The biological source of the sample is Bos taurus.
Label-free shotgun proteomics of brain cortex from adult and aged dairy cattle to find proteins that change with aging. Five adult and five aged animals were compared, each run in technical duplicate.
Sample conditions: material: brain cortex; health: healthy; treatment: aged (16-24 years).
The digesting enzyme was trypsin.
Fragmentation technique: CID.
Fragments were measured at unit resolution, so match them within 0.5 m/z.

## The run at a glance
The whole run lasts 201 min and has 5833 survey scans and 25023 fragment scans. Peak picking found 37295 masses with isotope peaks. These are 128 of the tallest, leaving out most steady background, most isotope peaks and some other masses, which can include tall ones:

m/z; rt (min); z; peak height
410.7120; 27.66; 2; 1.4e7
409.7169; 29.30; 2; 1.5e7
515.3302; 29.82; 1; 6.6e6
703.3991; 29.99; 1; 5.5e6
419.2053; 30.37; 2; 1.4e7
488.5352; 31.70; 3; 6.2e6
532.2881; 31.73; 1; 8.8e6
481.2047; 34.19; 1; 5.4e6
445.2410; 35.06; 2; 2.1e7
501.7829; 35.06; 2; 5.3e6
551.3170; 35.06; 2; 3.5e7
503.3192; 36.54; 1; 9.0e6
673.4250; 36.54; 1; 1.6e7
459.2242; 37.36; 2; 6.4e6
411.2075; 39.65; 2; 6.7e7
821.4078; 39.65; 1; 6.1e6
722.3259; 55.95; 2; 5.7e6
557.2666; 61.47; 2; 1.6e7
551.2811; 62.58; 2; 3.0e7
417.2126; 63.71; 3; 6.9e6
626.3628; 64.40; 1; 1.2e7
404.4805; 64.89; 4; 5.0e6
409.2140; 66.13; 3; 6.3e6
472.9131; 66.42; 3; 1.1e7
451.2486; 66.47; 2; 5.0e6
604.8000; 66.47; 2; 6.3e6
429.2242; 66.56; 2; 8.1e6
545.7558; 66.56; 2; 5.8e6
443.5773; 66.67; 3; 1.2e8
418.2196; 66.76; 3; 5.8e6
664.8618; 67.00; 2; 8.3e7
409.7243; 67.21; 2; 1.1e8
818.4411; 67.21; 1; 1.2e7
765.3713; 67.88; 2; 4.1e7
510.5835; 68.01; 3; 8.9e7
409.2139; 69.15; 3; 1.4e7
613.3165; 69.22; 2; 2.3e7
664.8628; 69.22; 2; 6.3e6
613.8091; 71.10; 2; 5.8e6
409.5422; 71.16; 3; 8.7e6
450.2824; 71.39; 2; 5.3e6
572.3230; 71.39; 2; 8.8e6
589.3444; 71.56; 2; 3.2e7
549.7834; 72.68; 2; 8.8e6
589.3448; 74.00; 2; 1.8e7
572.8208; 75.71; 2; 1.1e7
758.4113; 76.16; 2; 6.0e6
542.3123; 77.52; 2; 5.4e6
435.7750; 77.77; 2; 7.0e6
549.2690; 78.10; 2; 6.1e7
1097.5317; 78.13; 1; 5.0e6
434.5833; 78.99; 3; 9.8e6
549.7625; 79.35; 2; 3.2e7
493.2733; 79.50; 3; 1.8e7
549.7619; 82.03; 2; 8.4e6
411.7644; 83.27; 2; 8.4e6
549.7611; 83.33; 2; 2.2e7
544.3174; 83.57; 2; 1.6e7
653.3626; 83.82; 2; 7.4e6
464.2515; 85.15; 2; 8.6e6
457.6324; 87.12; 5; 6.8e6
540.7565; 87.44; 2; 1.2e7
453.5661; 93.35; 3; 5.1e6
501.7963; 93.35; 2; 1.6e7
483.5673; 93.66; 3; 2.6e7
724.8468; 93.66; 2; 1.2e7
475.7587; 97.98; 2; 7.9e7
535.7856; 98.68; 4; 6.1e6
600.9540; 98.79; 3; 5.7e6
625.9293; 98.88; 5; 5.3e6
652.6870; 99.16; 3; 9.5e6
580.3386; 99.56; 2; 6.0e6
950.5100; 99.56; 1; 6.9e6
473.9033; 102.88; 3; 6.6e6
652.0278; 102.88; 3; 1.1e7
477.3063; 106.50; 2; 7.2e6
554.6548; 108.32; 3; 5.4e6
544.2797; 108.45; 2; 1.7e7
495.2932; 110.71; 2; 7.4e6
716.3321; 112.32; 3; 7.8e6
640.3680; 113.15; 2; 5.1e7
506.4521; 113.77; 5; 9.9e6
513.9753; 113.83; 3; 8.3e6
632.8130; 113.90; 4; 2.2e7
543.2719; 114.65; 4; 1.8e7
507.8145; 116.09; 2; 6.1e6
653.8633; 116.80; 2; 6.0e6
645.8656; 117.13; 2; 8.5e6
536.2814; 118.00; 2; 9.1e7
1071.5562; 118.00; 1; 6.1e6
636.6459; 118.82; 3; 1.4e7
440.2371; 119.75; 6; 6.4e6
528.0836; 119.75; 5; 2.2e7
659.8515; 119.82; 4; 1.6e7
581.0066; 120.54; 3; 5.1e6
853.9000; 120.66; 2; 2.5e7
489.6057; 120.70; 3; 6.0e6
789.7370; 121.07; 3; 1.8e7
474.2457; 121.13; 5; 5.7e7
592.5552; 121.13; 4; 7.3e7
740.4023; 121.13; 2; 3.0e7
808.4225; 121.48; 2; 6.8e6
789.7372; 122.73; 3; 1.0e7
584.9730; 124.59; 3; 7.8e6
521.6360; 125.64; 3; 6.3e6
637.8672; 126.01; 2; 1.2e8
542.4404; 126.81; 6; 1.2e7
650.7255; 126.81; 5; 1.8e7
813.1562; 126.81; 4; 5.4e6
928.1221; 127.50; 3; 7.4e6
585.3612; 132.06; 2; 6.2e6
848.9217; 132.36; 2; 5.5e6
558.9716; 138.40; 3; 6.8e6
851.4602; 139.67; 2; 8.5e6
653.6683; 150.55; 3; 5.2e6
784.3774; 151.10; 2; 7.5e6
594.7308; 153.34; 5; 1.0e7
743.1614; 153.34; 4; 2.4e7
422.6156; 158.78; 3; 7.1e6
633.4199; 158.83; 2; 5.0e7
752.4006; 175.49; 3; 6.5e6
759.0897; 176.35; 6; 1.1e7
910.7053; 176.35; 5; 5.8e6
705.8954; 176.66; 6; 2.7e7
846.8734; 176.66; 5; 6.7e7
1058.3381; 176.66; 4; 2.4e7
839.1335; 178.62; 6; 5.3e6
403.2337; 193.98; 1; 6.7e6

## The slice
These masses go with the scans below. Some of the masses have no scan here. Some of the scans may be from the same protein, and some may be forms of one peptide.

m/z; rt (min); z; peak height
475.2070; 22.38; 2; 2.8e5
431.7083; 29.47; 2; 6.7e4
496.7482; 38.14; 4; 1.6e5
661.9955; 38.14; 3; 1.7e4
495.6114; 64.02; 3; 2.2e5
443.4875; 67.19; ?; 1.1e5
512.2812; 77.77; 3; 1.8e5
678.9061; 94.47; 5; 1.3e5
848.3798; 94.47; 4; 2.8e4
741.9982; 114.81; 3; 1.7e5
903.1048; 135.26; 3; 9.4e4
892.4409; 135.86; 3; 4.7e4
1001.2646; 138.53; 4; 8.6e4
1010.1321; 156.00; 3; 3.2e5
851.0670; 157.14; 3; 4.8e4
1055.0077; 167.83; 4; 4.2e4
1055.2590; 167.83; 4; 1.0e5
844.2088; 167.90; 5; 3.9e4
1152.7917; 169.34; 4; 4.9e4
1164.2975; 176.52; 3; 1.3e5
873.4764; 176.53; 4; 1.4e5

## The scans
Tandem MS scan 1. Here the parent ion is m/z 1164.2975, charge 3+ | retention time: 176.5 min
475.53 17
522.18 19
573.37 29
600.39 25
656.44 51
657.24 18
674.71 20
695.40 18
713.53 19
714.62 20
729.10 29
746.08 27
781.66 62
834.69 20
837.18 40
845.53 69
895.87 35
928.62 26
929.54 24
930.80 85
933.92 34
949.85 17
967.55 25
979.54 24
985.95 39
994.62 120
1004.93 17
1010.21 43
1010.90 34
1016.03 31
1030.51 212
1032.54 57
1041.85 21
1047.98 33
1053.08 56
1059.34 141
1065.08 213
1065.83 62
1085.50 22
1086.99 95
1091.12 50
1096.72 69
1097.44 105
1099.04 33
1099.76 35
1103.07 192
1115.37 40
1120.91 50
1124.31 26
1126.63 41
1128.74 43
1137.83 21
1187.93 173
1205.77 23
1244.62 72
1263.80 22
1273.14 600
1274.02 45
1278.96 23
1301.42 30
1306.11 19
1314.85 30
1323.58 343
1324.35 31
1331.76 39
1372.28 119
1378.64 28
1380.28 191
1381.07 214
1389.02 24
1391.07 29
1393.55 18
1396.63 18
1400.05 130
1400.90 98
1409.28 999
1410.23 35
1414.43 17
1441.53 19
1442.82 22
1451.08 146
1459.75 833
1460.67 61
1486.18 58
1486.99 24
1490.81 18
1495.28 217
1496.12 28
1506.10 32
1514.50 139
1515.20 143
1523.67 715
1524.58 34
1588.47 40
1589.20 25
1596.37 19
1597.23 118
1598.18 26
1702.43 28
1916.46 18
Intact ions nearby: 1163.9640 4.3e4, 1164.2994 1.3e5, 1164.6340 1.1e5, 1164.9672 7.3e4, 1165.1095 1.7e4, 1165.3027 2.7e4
Annotated peaks:
m/z 1490.81: y13
m/z 746.08: y13²⁺
m/z 930.80: y17²⁺
m/z 1030.51: y19²⁺
m/z 1086.99: y20²⁺
m/z 1137.83: y21²⁺
m/z 1187.93: y22²⁺
m/z 1244.62: y23²⁺
m/z 1273.14: y24²⁺
m/z 1323.58: y25²⁺
m/z 1381.07: y26²⁺
m/z 1409.28: y27²⁺
m/z 1459.75: y28²⁺
m/z 1495.28: y29²⁺
m/z 1523.67: y30²⁺
m/z 1597.23: y31²⁺
m/z 1103.07: y32³⁺
m/z 573.37: b6
m/z 845.53: b9
m/z 1059.34: y31-H2O³⁺
m/z 656.44: b7-H2O
m/z 1451.08: y28-H2O²⁺ or y28-NH3²⁺
m/z 1515.20: y30-H2O²⁺ or y30-NH3²⁺
Top hit: IALFGATGNTGLTTLAQAVQ[+0.9840]AGYEVTVLVRDPSR
Estimated probability: 70%
Other contenders: IALFGATGNTGLTTLAQ[+0.9840]AVQAGYEVTVLVRDPSR 20%

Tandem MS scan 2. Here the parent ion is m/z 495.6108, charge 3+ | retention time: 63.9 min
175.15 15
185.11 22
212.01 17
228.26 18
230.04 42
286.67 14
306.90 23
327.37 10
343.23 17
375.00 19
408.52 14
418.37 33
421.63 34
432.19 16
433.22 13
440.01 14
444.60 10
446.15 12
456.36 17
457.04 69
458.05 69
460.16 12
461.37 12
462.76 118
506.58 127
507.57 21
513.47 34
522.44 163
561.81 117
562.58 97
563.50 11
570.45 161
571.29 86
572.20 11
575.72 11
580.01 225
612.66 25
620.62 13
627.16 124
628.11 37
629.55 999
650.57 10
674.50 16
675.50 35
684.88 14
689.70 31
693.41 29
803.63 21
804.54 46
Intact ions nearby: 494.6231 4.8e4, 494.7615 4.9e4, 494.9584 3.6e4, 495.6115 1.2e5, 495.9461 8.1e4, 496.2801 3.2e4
Annotated peaks:
m/z 580.01: y10²⁺
m/z 629.55: y11²⁺
m/z 693.41: y12²⁺
m/z 462.76: y12³⁺
m/z 570.45: b6
Top hit: VKVGADLQDDIRR
Estimated probability: 80%

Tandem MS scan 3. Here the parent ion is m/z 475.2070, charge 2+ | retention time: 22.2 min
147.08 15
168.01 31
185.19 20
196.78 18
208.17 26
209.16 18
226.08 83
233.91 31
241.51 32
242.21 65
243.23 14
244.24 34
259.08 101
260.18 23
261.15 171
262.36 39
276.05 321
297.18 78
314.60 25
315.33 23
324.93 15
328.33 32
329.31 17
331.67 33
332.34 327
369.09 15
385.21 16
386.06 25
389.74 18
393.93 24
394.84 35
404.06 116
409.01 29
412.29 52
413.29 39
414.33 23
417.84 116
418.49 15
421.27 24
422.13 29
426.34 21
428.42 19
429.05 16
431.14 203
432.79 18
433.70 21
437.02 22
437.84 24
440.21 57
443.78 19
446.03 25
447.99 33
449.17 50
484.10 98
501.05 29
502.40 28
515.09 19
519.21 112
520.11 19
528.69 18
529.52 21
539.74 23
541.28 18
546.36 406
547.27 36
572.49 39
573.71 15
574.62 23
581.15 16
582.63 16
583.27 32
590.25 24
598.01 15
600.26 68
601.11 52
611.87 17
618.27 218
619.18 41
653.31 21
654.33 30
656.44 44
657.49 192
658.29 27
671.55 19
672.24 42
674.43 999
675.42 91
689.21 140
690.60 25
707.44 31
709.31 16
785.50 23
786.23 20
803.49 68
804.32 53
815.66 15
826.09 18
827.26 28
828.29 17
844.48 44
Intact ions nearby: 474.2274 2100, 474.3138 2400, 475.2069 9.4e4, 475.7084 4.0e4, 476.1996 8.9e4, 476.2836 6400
Annotated peaks:
m/z 261.15: y2
m/z 332.34: y3
m/z 431.14: y4
m/z 546.36: y5
m/z 674.43: y6
m/z 417.84: y7²⁺
m/z 276.05: b2
m/z 404.06: b3
m/z 519.21: b4
m/z 618.27: b5
m/z 689.21: b6
m/z 803.49: b7
m/z 656.44: y6-H2O
m/z 657.49: y6-NH3
m/z 259.08: b2-NH3
m/z 386.06: b3-H2O
m/z 600.26: b5-H2O
m/z 672.24: b6-NH3
m/z 786.23: b7-NH3
m/z 520.11: b4 M+1
m/z 547.27: y5 M+1
m/z 619.18: b5 M+1
m/z 675.42: y6 M+1
Top hit: DC[+57.0215]QDVANK
Estimated probability: 99%

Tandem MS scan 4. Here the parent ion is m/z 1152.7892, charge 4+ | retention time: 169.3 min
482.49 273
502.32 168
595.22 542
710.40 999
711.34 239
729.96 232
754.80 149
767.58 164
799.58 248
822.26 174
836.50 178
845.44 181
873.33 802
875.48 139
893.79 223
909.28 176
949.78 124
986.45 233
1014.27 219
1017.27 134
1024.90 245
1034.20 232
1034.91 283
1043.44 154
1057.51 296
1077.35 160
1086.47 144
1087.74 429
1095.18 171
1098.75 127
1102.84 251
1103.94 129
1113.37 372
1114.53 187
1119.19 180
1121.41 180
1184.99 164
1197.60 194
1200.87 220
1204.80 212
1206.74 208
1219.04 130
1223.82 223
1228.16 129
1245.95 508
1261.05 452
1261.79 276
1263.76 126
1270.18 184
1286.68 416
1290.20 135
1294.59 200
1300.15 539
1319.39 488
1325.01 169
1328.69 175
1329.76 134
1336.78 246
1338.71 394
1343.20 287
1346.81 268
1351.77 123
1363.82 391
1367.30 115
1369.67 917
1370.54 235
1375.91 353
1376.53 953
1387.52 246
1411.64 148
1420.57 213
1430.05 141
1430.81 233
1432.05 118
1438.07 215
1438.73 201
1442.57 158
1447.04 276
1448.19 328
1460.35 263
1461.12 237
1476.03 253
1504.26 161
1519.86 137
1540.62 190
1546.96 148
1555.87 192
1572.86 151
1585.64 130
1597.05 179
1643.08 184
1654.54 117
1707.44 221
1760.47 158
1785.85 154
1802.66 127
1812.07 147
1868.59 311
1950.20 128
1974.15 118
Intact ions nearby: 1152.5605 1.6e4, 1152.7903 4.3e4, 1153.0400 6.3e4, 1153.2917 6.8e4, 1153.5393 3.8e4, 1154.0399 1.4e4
Annotated peaks:
m/z 595.22: y4
m/z 710.40: y5
m/z 873.33: y6
m/z 986.45: y7
m/z 1057.51: y8
m/z 1336.78: y33³⁺
m/z 1369.67: y34³⁺
m/z 502.32: b5
m/z 1034.20: b19²⁺
m/z 1098.75: b20²⁺
m/z 1206.74: b22²⁺
m/z 1328.69: b24²⁺
m/z 1540.62: b27²⁺
m/z 1812.07: b32²⁺
m/z 1868.59: b33²⁺
m/z 1950.20: b34²⁺
m/z 1086.47: b10-H2O
m/z 711.34: y5 M+1
Top hit: VSDTVVEPYNATLSIHQLVEN[+0.9840]TDETYC[+57.0215]IDNEALYDIC[+57.0215]FR
Estimated probability: 25%
Other contenders: VSDTVVEPYNATLSIHQLVENTDETYC[+57.0215]IDN[+0.9840]EALYDIC[+57.0215]FR 25%; VSDTVVEPYNATLSIHQLVENTDETYC[+57.0215]IDNEALYDIC[+57.0215]FR at M+1 15%; VSDTVVEPYN[+0.9840]ATLSIHQLVENTDETYC[+57.0215]IDNEALYDIC[+57.0215]FR 15%

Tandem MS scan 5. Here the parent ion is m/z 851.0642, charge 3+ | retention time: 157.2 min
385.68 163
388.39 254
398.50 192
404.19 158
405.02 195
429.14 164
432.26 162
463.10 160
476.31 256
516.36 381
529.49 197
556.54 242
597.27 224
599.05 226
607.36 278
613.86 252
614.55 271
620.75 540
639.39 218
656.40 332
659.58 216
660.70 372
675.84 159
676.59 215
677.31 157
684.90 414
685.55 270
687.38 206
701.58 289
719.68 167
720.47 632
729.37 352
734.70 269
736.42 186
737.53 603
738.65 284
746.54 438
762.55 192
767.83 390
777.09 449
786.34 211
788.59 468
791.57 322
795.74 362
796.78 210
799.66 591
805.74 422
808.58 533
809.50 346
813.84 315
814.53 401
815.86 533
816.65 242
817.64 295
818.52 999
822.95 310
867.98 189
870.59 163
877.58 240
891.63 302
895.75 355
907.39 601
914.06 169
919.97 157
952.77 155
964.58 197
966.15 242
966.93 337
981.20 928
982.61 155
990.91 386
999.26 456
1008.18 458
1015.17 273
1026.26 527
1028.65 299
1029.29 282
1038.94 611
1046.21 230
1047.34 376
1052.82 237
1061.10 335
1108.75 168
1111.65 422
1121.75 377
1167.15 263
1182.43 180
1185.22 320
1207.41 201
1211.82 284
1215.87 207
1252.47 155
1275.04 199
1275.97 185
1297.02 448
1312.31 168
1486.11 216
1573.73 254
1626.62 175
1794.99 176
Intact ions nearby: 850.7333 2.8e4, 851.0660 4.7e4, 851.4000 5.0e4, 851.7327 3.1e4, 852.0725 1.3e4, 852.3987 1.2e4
Annotated peaks: none made
Top hit: no reliable match

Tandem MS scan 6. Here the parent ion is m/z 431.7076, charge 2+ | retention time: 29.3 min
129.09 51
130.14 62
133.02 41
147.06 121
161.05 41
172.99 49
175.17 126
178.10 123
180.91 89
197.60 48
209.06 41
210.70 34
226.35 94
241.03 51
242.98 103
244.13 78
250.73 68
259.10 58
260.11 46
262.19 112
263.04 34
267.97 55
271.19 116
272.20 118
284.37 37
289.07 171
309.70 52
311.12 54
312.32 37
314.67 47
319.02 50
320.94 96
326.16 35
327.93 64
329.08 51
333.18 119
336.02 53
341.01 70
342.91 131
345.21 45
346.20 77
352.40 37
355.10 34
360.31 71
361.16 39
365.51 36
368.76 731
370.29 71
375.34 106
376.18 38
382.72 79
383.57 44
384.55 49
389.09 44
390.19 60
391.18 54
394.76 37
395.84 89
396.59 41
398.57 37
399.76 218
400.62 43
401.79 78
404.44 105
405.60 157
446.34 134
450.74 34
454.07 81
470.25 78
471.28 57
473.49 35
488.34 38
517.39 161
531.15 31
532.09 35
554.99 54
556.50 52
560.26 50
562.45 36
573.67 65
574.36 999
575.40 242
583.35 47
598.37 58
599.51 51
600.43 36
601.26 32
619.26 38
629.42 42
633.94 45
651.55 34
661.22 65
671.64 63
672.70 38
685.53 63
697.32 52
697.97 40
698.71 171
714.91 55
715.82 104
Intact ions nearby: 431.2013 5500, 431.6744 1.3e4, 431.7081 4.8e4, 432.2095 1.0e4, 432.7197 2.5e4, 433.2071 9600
Annotated peaks:
m/z 147.06: y1
m/z 262.19: y2
m/z 375.34: y3
m/z 446.34: y4
m/z 517.39: y5
m/z 574.36: y6
m/z 289.07: b2
m/z 346.20: b3
m/z 271.19: b2-H2O
m/z 272.20: b2-NH3
m/z 470.25: b5-H2O
m/z 583.35: b6-H2O
m/z 376.18: y3 M+1
m/z 575.40: y6 M+1
Top hit: C[+57.0215]QGAALDK
Estimated probability: 99%

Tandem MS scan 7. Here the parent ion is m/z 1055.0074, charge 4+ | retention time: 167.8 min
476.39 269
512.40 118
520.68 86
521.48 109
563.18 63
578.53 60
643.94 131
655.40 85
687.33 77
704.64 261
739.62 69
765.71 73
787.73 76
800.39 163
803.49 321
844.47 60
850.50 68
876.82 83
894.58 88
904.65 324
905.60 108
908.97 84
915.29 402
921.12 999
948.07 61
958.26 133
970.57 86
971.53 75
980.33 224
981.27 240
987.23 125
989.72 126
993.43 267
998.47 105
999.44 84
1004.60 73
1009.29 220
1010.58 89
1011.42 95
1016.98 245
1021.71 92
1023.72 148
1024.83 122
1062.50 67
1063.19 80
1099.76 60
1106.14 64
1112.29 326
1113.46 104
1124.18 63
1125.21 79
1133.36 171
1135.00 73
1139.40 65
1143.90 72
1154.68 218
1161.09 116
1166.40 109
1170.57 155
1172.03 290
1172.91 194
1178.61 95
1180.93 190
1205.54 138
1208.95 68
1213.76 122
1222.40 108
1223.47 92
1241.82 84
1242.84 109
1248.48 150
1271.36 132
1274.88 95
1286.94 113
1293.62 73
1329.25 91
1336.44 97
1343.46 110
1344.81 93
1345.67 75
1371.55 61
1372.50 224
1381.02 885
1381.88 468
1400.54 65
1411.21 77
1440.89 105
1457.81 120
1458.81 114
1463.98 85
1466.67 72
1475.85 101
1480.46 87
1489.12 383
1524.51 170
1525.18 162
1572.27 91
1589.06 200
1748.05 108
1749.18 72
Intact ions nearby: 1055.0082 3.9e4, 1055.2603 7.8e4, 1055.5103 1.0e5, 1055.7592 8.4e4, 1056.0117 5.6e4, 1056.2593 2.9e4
Annotated peaks:
m/z 476.39: y4
m/z 704.64: y6
m/z 803.49: y7
m/z 904.65: y8
m/z 521.48: y9²⁺
m/z 1748.05: y15
m/z 981.27: y17²⁺
m/z 1062.50: y18²⁺
m/z 1112.29: y19²⁺
m/z 1180.93: y20²⁺
m/z 787.73: y20³⁺
m/z 1274.88: y22²⁺
m/z 850.50: y22³⁺
m/z 1381.02: y24²⁺
m/z 921.12: y24³⁺
m/z 1489.12: y26²⁺
m/z 1524.51: y27²⁺
m/z 687.33: b6
m/z 800.39: b7
m/z 1170.57: b10
m/z 1241.82: b11
m/z 1457.81: b13
m/z 1271.36: b23²⁺
m/z 1466.67: b26²⁺
m/z 1589.06: b28²⁺
m/z 1023.72: y9-H2O
m/z 1154.68: y10-H2O
m/z 1213.76: a11
m/z 905.60: y8 M+1
m/z 1024.83: y9-H2O M+1
m/z 1458.81: b13 M+1
m/z 1749.18: y15 M+1
Top hit: NADEKELQEIASEPDSTHVYNVAEFDLMHTVVESLTR
Estimated probability: 99%

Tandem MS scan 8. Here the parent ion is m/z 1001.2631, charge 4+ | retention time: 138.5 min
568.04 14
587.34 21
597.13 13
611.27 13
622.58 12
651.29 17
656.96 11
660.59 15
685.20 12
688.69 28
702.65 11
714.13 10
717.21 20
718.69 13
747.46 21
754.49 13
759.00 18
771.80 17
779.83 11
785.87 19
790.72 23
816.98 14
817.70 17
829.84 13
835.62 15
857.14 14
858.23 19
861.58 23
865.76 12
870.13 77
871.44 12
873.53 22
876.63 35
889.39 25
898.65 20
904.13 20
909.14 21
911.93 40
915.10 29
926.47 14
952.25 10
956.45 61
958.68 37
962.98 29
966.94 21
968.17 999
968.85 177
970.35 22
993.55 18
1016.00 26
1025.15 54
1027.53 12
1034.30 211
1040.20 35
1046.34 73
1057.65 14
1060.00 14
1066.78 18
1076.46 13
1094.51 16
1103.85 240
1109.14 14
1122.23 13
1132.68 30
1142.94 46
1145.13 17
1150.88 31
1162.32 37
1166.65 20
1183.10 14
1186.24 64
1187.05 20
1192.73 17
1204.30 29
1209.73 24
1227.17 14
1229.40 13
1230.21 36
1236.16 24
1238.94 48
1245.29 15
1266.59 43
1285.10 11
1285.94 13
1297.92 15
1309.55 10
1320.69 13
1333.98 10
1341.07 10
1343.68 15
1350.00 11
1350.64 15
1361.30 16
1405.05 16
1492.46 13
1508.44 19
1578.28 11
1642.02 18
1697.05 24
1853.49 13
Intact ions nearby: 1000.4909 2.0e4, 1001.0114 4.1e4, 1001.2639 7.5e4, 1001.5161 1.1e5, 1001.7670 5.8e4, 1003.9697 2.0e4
Annotated peaks: none made
Top hit: no confident match

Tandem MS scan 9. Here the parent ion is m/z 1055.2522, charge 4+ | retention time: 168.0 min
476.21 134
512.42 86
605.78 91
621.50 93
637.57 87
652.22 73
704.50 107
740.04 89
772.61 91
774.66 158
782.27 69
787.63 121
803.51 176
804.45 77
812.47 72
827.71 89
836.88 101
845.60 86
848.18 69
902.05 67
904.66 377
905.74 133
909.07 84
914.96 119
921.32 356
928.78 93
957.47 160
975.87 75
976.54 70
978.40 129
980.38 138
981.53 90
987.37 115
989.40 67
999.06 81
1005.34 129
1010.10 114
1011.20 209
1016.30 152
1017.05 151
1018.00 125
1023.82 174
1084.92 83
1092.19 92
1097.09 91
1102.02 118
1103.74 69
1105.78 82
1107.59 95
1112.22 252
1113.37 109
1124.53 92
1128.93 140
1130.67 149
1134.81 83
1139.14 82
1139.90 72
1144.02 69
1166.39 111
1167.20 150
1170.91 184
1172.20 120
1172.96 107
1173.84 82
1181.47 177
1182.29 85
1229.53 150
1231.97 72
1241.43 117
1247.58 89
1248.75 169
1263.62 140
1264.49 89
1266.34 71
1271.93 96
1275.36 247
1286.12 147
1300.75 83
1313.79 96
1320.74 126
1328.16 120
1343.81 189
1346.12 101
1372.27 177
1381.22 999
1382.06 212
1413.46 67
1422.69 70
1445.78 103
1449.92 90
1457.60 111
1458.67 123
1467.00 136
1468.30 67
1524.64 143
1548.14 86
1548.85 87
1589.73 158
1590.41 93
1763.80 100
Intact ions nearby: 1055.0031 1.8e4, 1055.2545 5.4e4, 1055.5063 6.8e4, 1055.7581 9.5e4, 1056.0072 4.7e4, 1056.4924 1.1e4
Relative to scan 7, the neutral mass is about 0.98 Da heavier. Recurring here: that scan's b10, y6, y7, y8, y22²⁺, y24²⁺ and y24³⁺.
Annotated peaks:
m/z 704.50: y6
m/z 803.51: y7
m/z 904.66: y8
m/z 1548.14: y13
m/z 1181.47: y20²⁺
m/z 1231.97: y21²⁺
m/z 1275.36: y22²⁺
m/z 1381.22: y24²⁺
m/z 921.32: y24³⁺
m/z 1445.78: y25²⁺
m/z 928.78: b8
m/z 1170.91: b10
m/z 621.50: b11²⁺
m/z 1271.93: b23²⁺
m/z 1103.74: y19-H2O²⁺
m/z 1266.34: y22-H2O²⁺
m/z 989.40: b18-H2O²⁺
m/z 804.45: y7 M+1
m/z 905.74: y8 M+1
Top hit: NADEKELQEIASEPDSTHVYN[+0.9840]VAEFDLMHTVVESLTR
Estimated probability: 75%

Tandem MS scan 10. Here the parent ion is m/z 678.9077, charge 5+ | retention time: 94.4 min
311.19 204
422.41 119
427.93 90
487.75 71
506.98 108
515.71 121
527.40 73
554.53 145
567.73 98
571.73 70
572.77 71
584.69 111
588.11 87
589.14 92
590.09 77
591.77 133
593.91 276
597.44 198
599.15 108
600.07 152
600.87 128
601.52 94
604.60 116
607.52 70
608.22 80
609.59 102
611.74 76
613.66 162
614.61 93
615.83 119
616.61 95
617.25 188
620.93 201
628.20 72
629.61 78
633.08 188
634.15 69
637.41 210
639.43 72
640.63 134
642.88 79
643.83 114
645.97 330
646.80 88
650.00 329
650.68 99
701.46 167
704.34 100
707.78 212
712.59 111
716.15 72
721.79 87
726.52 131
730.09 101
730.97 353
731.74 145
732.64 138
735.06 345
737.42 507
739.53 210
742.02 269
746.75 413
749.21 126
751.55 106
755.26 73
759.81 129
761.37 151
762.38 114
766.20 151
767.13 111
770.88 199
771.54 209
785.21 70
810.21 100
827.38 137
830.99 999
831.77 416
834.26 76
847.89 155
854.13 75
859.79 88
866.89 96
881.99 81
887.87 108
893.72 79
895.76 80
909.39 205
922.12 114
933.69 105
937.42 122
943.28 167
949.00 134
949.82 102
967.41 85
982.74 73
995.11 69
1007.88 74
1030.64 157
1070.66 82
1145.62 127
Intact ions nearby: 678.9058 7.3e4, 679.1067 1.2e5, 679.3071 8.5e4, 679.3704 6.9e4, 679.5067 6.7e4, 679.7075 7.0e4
Annotated peaks:
m/z 311.19: y2
m/z 645.97: y11²⁺
m/z 427.93: b7²⁺
m/z 967.41: b8
m/z 847.89: b14²⁺
Top hit: HDLGHFM[+15.9949]LHC[+57.0215]LTTDKYDGHTTYPSHVYE
Estimated probability: 98%

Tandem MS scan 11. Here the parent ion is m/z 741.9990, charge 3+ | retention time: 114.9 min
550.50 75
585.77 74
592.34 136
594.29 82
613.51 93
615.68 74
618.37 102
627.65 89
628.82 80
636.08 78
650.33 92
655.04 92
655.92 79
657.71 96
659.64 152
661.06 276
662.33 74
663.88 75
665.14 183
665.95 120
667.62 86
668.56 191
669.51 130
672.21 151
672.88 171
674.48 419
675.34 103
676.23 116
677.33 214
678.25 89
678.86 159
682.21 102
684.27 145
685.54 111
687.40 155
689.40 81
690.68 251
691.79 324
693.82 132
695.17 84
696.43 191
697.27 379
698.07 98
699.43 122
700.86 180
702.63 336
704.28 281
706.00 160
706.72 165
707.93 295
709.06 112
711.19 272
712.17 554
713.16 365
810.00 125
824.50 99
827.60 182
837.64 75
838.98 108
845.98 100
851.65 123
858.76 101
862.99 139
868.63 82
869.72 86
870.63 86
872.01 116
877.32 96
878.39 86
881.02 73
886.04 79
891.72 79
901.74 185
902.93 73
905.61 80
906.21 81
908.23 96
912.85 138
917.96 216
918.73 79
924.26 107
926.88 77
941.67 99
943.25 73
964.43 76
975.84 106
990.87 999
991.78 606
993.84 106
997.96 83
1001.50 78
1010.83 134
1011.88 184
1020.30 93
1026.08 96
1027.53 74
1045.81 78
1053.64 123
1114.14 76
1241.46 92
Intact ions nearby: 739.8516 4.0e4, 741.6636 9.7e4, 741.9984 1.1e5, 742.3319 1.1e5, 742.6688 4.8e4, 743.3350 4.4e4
Annotated peaks: none made
Top hit: no peptide assigned

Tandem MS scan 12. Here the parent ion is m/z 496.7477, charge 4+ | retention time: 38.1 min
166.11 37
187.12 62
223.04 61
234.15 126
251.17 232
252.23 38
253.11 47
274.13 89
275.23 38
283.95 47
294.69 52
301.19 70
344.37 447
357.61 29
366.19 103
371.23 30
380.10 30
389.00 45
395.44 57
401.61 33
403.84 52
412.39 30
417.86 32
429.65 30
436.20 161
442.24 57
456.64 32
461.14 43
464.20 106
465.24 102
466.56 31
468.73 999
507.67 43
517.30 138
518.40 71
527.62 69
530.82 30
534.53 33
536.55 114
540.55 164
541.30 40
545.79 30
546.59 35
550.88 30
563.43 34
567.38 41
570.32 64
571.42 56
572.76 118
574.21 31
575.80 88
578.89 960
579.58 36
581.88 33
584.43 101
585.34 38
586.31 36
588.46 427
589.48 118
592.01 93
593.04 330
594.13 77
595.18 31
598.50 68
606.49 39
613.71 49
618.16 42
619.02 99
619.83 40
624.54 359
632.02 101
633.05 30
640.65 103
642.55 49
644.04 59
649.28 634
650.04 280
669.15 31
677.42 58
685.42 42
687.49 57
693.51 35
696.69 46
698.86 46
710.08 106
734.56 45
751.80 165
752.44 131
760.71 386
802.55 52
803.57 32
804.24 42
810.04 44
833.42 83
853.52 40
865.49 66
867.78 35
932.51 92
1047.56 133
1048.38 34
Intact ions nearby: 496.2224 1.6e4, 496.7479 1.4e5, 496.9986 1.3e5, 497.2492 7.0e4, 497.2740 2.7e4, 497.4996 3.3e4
Annotated peaks:
m/z 517.30: y5
m/z 588.46: y6
m/z 687.49: y7
m/z 344.37: y7²⁺
m/z 802.55: y8
m/z 545.79: y10²⁺
m/z 710.08: y13²⁺
m/z 760.71: y14²⁺
m/z 810.04: y15²⁺
m/z 540.55: y15³⁺
m/z 578.89: y16³⁺
m/z 624.54: y17³⁺
m/z 251.17: b2
m/z 366.19: b3
m/z 592.01: b10²⁺
m/z 649.28: b11²⁺
m/z 698.86: b12²⁺
m/z 234.15: b2-NH3
m/z 589.48: y6 M+1
m/z 803.57: y8 M+1
Top hit: IHDVTGRDC[+57.0215]QDVANKGAK
Estimated probability: 99%

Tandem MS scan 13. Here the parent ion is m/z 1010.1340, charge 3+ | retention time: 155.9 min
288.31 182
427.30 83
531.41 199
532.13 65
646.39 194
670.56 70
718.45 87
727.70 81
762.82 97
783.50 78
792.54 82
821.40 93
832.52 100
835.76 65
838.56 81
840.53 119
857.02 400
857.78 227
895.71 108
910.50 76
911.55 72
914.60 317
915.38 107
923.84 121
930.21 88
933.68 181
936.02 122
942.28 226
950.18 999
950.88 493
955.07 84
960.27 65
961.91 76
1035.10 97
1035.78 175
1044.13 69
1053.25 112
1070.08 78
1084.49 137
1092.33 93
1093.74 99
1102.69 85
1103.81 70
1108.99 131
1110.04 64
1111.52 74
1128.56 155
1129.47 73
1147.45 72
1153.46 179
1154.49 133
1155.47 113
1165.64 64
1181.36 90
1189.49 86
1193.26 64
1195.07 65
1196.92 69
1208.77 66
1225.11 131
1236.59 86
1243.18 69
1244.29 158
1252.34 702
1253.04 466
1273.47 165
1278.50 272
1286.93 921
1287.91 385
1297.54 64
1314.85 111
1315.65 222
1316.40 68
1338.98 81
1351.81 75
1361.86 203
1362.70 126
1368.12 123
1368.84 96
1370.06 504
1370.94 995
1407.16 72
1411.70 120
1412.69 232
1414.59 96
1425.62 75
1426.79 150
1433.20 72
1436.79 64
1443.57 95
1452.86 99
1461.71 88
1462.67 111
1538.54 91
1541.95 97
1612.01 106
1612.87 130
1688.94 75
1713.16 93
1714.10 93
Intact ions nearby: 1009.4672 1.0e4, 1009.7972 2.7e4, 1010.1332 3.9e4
Annotated peaks:
m/z 288.31: y2
m/z 531.41: y4
m/z 646.39: y5
m/z 832.52: y7
m/z 933.68: y8
m/z 1338.98: y11
m/z 1452.86: y12
m/z 783.50: y13²⁺
m/z 857.02: y14²⁺
m/z 914.60: y15²⁺
m/z 950.18: y16²⁺
m/z 1035.10: y18²⁺
m/z 1236.59: y22²⁺
m/z 1412.69: y25²⁺
m/z 960.27: b9
m/z 1370.94: b25²⁺
m/z 427.30: a4
Top hit: FGSYCPTTCGIADFLNNYQTSVDKDLR
Estimated probability: 99%

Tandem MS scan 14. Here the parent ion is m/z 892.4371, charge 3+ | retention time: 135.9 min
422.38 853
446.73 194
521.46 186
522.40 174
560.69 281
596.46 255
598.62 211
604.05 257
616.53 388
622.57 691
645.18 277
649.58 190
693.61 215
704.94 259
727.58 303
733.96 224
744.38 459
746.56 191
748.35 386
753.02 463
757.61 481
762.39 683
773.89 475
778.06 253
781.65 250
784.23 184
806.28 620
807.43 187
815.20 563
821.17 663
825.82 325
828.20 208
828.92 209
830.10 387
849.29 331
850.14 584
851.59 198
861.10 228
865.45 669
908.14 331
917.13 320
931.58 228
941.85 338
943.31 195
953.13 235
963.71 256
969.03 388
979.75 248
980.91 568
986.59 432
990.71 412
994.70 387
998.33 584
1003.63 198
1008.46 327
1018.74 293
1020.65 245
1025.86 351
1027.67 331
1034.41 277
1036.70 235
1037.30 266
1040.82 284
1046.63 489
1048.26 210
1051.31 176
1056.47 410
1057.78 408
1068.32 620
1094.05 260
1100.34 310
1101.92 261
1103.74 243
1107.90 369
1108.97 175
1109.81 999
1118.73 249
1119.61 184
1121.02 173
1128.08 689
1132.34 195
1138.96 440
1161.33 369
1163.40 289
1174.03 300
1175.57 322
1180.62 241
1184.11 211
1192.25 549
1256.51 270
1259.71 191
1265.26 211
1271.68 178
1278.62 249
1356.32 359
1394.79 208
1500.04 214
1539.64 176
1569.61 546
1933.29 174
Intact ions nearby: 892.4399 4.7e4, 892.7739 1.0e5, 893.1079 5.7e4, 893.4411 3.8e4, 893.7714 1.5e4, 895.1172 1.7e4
Annotated peaks:
m/z 422.38: y3
m/z 521.46: y4
m/z 622.57: y5
m/z 865.45: y7
m/z 979.75: y8
m/z 1036.70: y9
m/z 1180.62: y11
m/z 704.94: y13²⁺
m/z 980.91: y17²⁺
m/z 1037.30: y18²⁺
m/z 748.35: b12²⁺
m/z 849.29: b15²⁺
m/z 1027.67: b18²⁺
m/z 1265.26: b22²⁺
m/z 1118.73: b20-H2O²⁺
m/z 1018.74: b18-H2O²⁺ or y9-H2O
Top hit: AKQQFLVYC[+57.0215]EIDGSGNGWTVFQK
Estimated probability: 98%

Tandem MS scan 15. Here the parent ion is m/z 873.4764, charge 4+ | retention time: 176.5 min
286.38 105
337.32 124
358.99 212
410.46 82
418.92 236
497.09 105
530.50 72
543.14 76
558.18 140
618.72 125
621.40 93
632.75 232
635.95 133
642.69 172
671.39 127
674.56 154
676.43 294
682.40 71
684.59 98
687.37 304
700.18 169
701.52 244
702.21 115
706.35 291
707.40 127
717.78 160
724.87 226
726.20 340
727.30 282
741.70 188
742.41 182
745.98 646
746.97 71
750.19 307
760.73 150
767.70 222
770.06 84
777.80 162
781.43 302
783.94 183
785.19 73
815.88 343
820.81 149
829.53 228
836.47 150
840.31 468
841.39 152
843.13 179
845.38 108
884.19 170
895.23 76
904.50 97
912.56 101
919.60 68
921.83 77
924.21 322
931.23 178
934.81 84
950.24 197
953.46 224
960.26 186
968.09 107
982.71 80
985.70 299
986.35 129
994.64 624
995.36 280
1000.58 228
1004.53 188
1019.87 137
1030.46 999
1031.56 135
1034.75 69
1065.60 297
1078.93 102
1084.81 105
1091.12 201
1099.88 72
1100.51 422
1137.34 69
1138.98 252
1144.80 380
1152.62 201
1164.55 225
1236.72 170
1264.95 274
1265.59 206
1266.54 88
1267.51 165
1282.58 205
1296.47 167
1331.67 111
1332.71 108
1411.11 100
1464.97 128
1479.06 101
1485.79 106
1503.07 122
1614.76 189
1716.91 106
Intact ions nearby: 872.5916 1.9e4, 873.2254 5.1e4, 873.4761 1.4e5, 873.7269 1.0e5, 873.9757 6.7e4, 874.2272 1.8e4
Annotated peaks:
m/z 635.95: y11²⁺
m/z 745.98: y13²⁺
m/z 781.43: y14²⁺
m/z 895.23: y16²⁺
m/z 994.64: y18²⁺
m/z 1030.46: y19²⁺
m/z 687.37: y19³⁺
m/z 1137.34: y21²⁺
m/z 674.56: b7
m/z 845.38: b9
m/z 815.88: b17²⁺
m/z 1000.58: b21²⁺
m/z 1614.76: b32²⁺
m/z 1485.79: b16-NH3 or y29-H2O²⁺
Top hit: IALFGATGNTGLTTLAQAVQAGYEVTVLVRDPSR at M+1
Estimated probability: 75%
Other contenders: IALFGATGN[+0.9840]TGLTTLAQAVQAGYEVTVLVRDPSR 10%

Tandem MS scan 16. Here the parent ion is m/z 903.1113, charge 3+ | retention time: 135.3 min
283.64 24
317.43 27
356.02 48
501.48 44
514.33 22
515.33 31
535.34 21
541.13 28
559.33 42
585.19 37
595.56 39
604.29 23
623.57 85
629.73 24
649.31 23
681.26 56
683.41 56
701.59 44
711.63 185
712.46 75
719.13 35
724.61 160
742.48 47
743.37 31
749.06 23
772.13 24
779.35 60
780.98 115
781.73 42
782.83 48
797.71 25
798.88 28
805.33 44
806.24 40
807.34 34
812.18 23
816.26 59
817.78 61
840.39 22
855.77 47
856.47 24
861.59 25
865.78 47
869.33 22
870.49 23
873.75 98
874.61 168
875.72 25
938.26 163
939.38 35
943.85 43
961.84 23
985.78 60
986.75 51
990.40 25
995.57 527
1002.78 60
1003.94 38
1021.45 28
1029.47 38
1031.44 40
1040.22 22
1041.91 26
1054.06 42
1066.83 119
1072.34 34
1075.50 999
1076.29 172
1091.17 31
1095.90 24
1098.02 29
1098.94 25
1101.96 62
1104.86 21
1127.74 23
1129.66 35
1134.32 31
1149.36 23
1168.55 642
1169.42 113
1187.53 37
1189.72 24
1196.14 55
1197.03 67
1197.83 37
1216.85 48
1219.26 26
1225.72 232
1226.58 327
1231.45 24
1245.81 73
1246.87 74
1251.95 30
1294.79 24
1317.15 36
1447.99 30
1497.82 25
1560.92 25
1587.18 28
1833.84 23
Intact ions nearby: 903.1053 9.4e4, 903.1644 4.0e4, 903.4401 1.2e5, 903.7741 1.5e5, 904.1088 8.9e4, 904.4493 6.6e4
Annotated peaks:
m/z 501.48: y4
m/z 711.63: y6
m/z 874.61: y7
m/z 1002.78: y8
m/z 1245.81: y11
m/z 623.57: y11²⁺
m/z 1447.99: y13
m/z 724.61: y13²⁺
m/z 1560.92: y14
m/z 780.98: y14²⁺
m/z 938.26: y17²⁺
m/z 1075.50: y19²⁺
m/z 1168.55: y20²⁺
m/z 1225.72: y21²⁺
m/z 559.33: b5
m/z 1833.84: b17
m/z 1066.83: y19-NH3²⁺
m/z 1129.66: b10-H2O
m/z 712.46: y6 M+1
m/z 875.72: y7 M+1
m/z 1003.94: y8 M+1
Top hit: SGLDWC[+57.0215]NAGWLSDGSVQYPITKPR
Estimated probability: 90%

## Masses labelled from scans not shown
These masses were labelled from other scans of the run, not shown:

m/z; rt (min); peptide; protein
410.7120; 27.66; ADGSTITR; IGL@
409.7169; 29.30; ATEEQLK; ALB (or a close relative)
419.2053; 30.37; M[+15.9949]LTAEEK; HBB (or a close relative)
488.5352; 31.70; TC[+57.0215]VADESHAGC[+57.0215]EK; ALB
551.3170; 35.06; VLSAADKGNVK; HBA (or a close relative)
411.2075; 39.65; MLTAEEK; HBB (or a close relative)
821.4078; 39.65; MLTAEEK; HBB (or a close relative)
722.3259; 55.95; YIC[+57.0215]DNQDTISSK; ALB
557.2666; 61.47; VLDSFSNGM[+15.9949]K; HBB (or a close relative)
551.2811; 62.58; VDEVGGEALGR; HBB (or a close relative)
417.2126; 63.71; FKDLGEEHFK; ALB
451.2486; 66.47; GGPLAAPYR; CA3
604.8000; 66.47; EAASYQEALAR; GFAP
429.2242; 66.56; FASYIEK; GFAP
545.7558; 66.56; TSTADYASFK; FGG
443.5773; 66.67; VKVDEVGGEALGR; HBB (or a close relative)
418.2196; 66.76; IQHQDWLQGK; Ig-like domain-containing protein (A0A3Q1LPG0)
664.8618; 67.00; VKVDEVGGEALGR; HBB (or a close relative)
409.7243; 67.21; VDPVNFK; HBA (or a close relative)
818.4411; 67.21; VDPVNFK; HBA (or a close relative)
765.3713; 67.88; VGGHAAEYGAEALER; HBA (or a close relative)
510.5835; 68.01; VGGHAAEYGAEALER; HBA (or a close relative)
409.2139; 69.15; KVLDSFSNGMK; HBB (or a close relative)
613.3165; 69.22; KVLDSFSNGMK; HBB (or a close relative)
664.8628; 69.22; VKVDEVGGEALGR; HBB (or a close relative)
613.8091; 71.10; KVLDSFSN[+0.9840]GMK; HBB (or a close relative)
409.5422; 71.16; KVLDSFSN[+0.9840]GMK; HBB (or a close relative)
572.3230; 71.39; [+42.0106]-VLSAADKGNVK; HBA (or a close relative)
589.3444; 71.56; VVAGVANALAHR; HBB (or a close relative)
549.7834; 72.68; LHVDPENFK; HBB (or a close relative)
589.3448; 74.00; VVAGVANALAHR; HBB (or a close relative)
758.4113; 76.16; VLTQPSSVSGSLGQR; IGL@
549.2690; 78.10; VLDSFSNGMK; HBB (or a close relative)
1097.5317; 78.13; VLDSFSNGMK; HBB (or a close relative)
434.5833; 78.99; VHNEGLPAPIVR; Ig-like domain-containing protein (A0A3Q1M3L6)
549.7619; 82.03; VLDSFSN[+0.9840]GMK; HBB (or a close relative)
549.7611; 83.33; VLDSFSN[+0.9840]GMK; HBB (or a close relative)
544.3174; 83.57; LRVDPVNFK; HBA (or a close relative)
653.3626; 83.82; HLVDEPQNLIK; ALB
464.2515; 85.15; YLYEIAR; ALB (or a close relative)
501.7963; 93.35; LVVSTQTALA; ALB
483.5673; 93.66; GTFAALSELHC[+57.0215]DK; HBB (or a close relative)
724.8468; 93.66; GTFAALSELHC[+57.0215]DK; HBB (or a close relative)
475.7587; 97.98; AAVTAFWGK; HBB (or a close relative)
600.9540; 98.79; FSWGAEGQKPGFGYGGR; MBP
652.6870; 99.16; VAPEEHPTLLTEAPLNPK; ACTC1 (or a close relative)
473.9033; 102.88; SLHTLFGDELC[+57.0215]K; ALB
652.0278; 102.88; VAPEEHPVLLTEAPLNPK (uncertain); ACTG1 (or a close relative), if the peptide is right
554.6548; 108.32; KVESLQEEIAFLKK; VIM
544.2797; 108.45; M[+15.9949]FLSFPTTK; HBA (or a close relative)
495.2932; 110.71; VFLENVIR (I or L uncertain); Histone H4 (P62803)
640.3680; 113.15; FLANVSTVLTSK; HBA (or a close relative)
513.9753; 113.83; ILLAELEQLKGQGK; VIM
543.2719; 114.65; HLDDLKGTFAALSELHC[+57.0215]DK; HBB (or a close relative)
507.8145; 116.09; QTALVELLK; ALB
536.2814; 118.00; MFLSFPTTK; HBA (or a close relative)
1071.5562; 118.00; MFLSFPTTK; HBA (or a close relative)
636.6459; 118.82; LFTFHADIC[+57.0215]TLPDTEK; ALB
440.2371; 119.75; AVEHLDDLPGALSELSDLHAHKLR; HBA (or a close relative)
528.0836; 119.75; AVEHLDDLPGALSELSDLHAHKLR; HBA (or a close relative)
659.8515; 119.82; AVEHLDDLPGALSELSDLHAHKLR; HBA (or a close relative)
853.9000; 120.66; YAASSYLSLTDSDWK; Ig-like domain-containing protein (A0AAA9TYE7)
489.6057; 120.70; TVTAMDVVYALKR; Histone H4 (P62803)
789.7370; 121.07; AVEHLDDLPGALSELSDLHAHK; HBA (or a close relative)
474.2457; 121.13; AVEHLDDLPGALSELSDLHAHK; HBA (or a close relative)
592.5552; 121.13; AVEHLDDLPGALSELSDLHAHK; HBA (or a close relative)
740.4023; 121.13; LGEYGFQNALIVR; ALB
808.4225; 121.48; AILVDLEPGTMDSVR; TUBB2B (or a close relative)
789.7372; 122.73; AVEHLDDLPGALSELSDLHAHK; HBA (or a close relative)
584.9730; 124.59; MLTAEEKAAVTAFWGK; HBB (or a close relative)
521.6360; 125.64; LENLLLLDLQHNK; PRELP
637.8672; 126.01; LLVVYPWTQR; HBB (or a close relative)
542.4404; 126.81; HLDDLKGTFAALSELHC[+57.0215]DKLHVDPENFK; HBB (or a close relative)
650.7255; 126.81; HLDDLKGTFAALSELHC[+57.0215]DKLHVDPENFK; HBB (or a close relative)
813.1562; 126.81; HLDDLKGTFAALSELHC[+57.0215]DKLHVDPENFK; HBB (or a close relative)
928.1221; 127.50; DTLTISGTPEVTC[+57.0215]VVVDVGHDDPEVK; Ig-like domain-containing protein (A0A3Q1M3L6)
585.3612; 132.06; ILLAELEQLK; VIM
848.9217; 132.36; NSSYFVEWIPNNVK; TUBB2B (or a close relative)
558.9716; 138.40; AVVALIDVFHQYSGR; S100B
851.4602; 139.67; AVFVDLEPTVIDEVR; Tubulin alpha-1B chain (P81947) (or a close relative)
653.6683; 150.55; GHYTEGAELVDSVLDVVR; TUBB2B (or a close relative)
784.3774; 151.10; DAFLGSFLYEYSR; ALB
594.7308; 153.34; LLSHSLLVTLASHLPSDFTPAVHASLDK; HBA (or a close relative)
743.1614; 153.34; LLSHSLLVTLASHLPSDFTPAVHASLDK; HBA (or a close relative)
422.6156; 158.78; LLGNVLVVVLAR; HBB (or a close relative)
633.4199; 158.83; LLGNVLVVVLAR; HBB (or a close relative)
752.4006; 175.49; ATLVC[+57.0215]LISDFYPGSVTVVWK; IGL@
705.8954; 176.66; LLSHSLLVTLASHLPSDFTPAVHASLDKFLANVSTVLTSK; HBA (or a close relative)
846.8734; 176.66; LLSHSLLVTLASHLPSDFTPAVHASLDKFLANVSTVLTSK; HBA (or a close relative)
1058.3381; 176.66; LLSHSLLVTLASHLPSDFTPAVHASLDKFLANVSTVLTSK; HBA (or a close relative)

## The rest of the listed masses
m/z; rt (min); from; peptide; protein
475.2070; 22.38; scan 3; DC[+57.0215]QDVANK; FGG
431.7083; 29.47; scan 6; C[+57.0215]QGAALDK; MDH1
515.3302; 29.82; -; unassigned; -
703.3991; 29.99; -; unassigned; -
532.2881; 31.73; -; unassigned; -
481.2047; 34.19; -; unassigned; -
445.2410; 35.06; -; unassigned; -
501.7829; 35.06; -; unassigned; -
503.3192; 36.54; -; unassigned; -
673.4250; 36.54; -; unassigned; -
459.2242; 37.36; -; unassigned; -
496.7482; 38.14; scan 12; IHDVTGRDC[+57.0215]QDVANKGAK; FGG
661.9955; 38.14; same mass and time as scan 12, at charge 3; IHDVTGRDC[+57.0215]QDVANKGAK; FGG
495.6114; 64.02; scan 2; VKVGADLQDDIRR (uncertain); -
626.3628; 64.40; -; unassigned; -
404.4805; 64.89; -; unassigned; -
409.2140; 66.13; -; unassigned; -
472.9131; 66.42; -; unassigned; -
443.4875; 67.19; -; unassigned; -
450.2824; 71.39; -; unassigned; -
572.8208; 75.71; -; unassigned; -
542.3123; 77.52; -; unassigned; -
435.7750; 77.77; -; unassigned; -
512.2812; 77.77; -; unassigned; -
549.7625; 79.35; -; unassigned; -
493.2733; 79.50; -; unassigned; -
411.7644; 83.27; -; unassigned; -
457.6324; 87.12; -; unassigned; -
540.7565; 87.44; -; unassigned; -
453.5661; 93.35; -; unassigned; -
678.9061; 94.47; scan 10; HDLGHFM[+15.9949]LHC[+57.0215]LTTDKYDGHTTYPSHVYE; BLVRB
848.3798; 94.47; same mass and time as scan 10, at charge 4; HDLGHFM[+15.9949]LHC[+57.0215]LTTDKYDGHTTYPSHVYE; BLVRB
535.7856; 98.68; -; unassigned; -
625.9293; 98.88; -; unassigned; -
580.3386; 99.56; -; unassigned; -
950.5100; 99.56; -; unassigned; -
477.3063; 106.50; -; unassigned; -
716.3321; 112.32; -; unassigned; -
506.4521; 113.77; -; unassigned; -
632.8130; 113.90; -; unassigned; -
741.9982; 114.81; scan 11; unassigned; -
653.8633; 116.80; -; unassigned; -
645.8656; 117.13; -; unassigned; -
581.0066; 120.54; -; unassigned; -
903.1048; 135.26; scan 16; SGLDWC[+57.0215]NAGWLSDGSVQYPITKPR; HAPLN1
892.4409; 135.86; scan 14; AKQQFLVYC[+57.0215]EIDGSGNGWTVFQK; a variant or close relative of FGG
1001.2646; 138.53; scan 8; unassigned; -
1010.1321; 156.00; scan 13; FGSYCPTTCGIADFLNNYQTSVDKDLR; FGG
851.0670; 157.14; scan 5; unassigned; -
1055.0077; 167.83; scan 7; NADEKELQEIASEPDSTHVYNVAEFDLMHTVVESLTR; COL14A1
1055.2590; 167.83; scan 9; NADEKELQEIASEPDSTHVYN[+0.9840]VAEFDLMHTVVESLTR (uncertain); COL14A1, if the peptide is right
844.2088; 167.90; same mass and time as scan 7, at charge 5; NADEKELQEIASEPDSTHVYNVAEFDLMHTVVESLTR; COL14A1
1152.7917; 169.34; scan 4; VSDTVVEPYNATLSIHQLVEN[+0.9840]TDETYC[+57.0215]IDNEALYDIC[+57.0215]FR (only a guess); TUBB3, if the peptide is right
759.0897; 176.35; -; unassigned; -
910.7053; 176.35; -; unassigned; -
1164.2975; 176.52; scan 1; IALFGATGNTGLTTLAQAVQ[+0.9840]AGYEVTVLVRDPSR (site uncertain); BLVRB
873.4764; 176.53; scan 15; IALFGATGNTGLTTLAQAVQAGYEVTVLVRDPSR at M+1 (uncertain); BLVRB
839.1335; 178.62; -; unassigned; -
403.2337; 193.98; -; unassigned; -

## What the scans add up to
- Scans 1, 10 and 15: 2 peptides of Flavin reductase (NADPH) (BLVRB, P52556). These scans cover residues 6-39 and 179-206 of its 206 residues.
- Scans 3, 12, 13 and 14: 4 peptides of Fibrinogen gamma-B chain (FGG, P12799) or of its close relatives.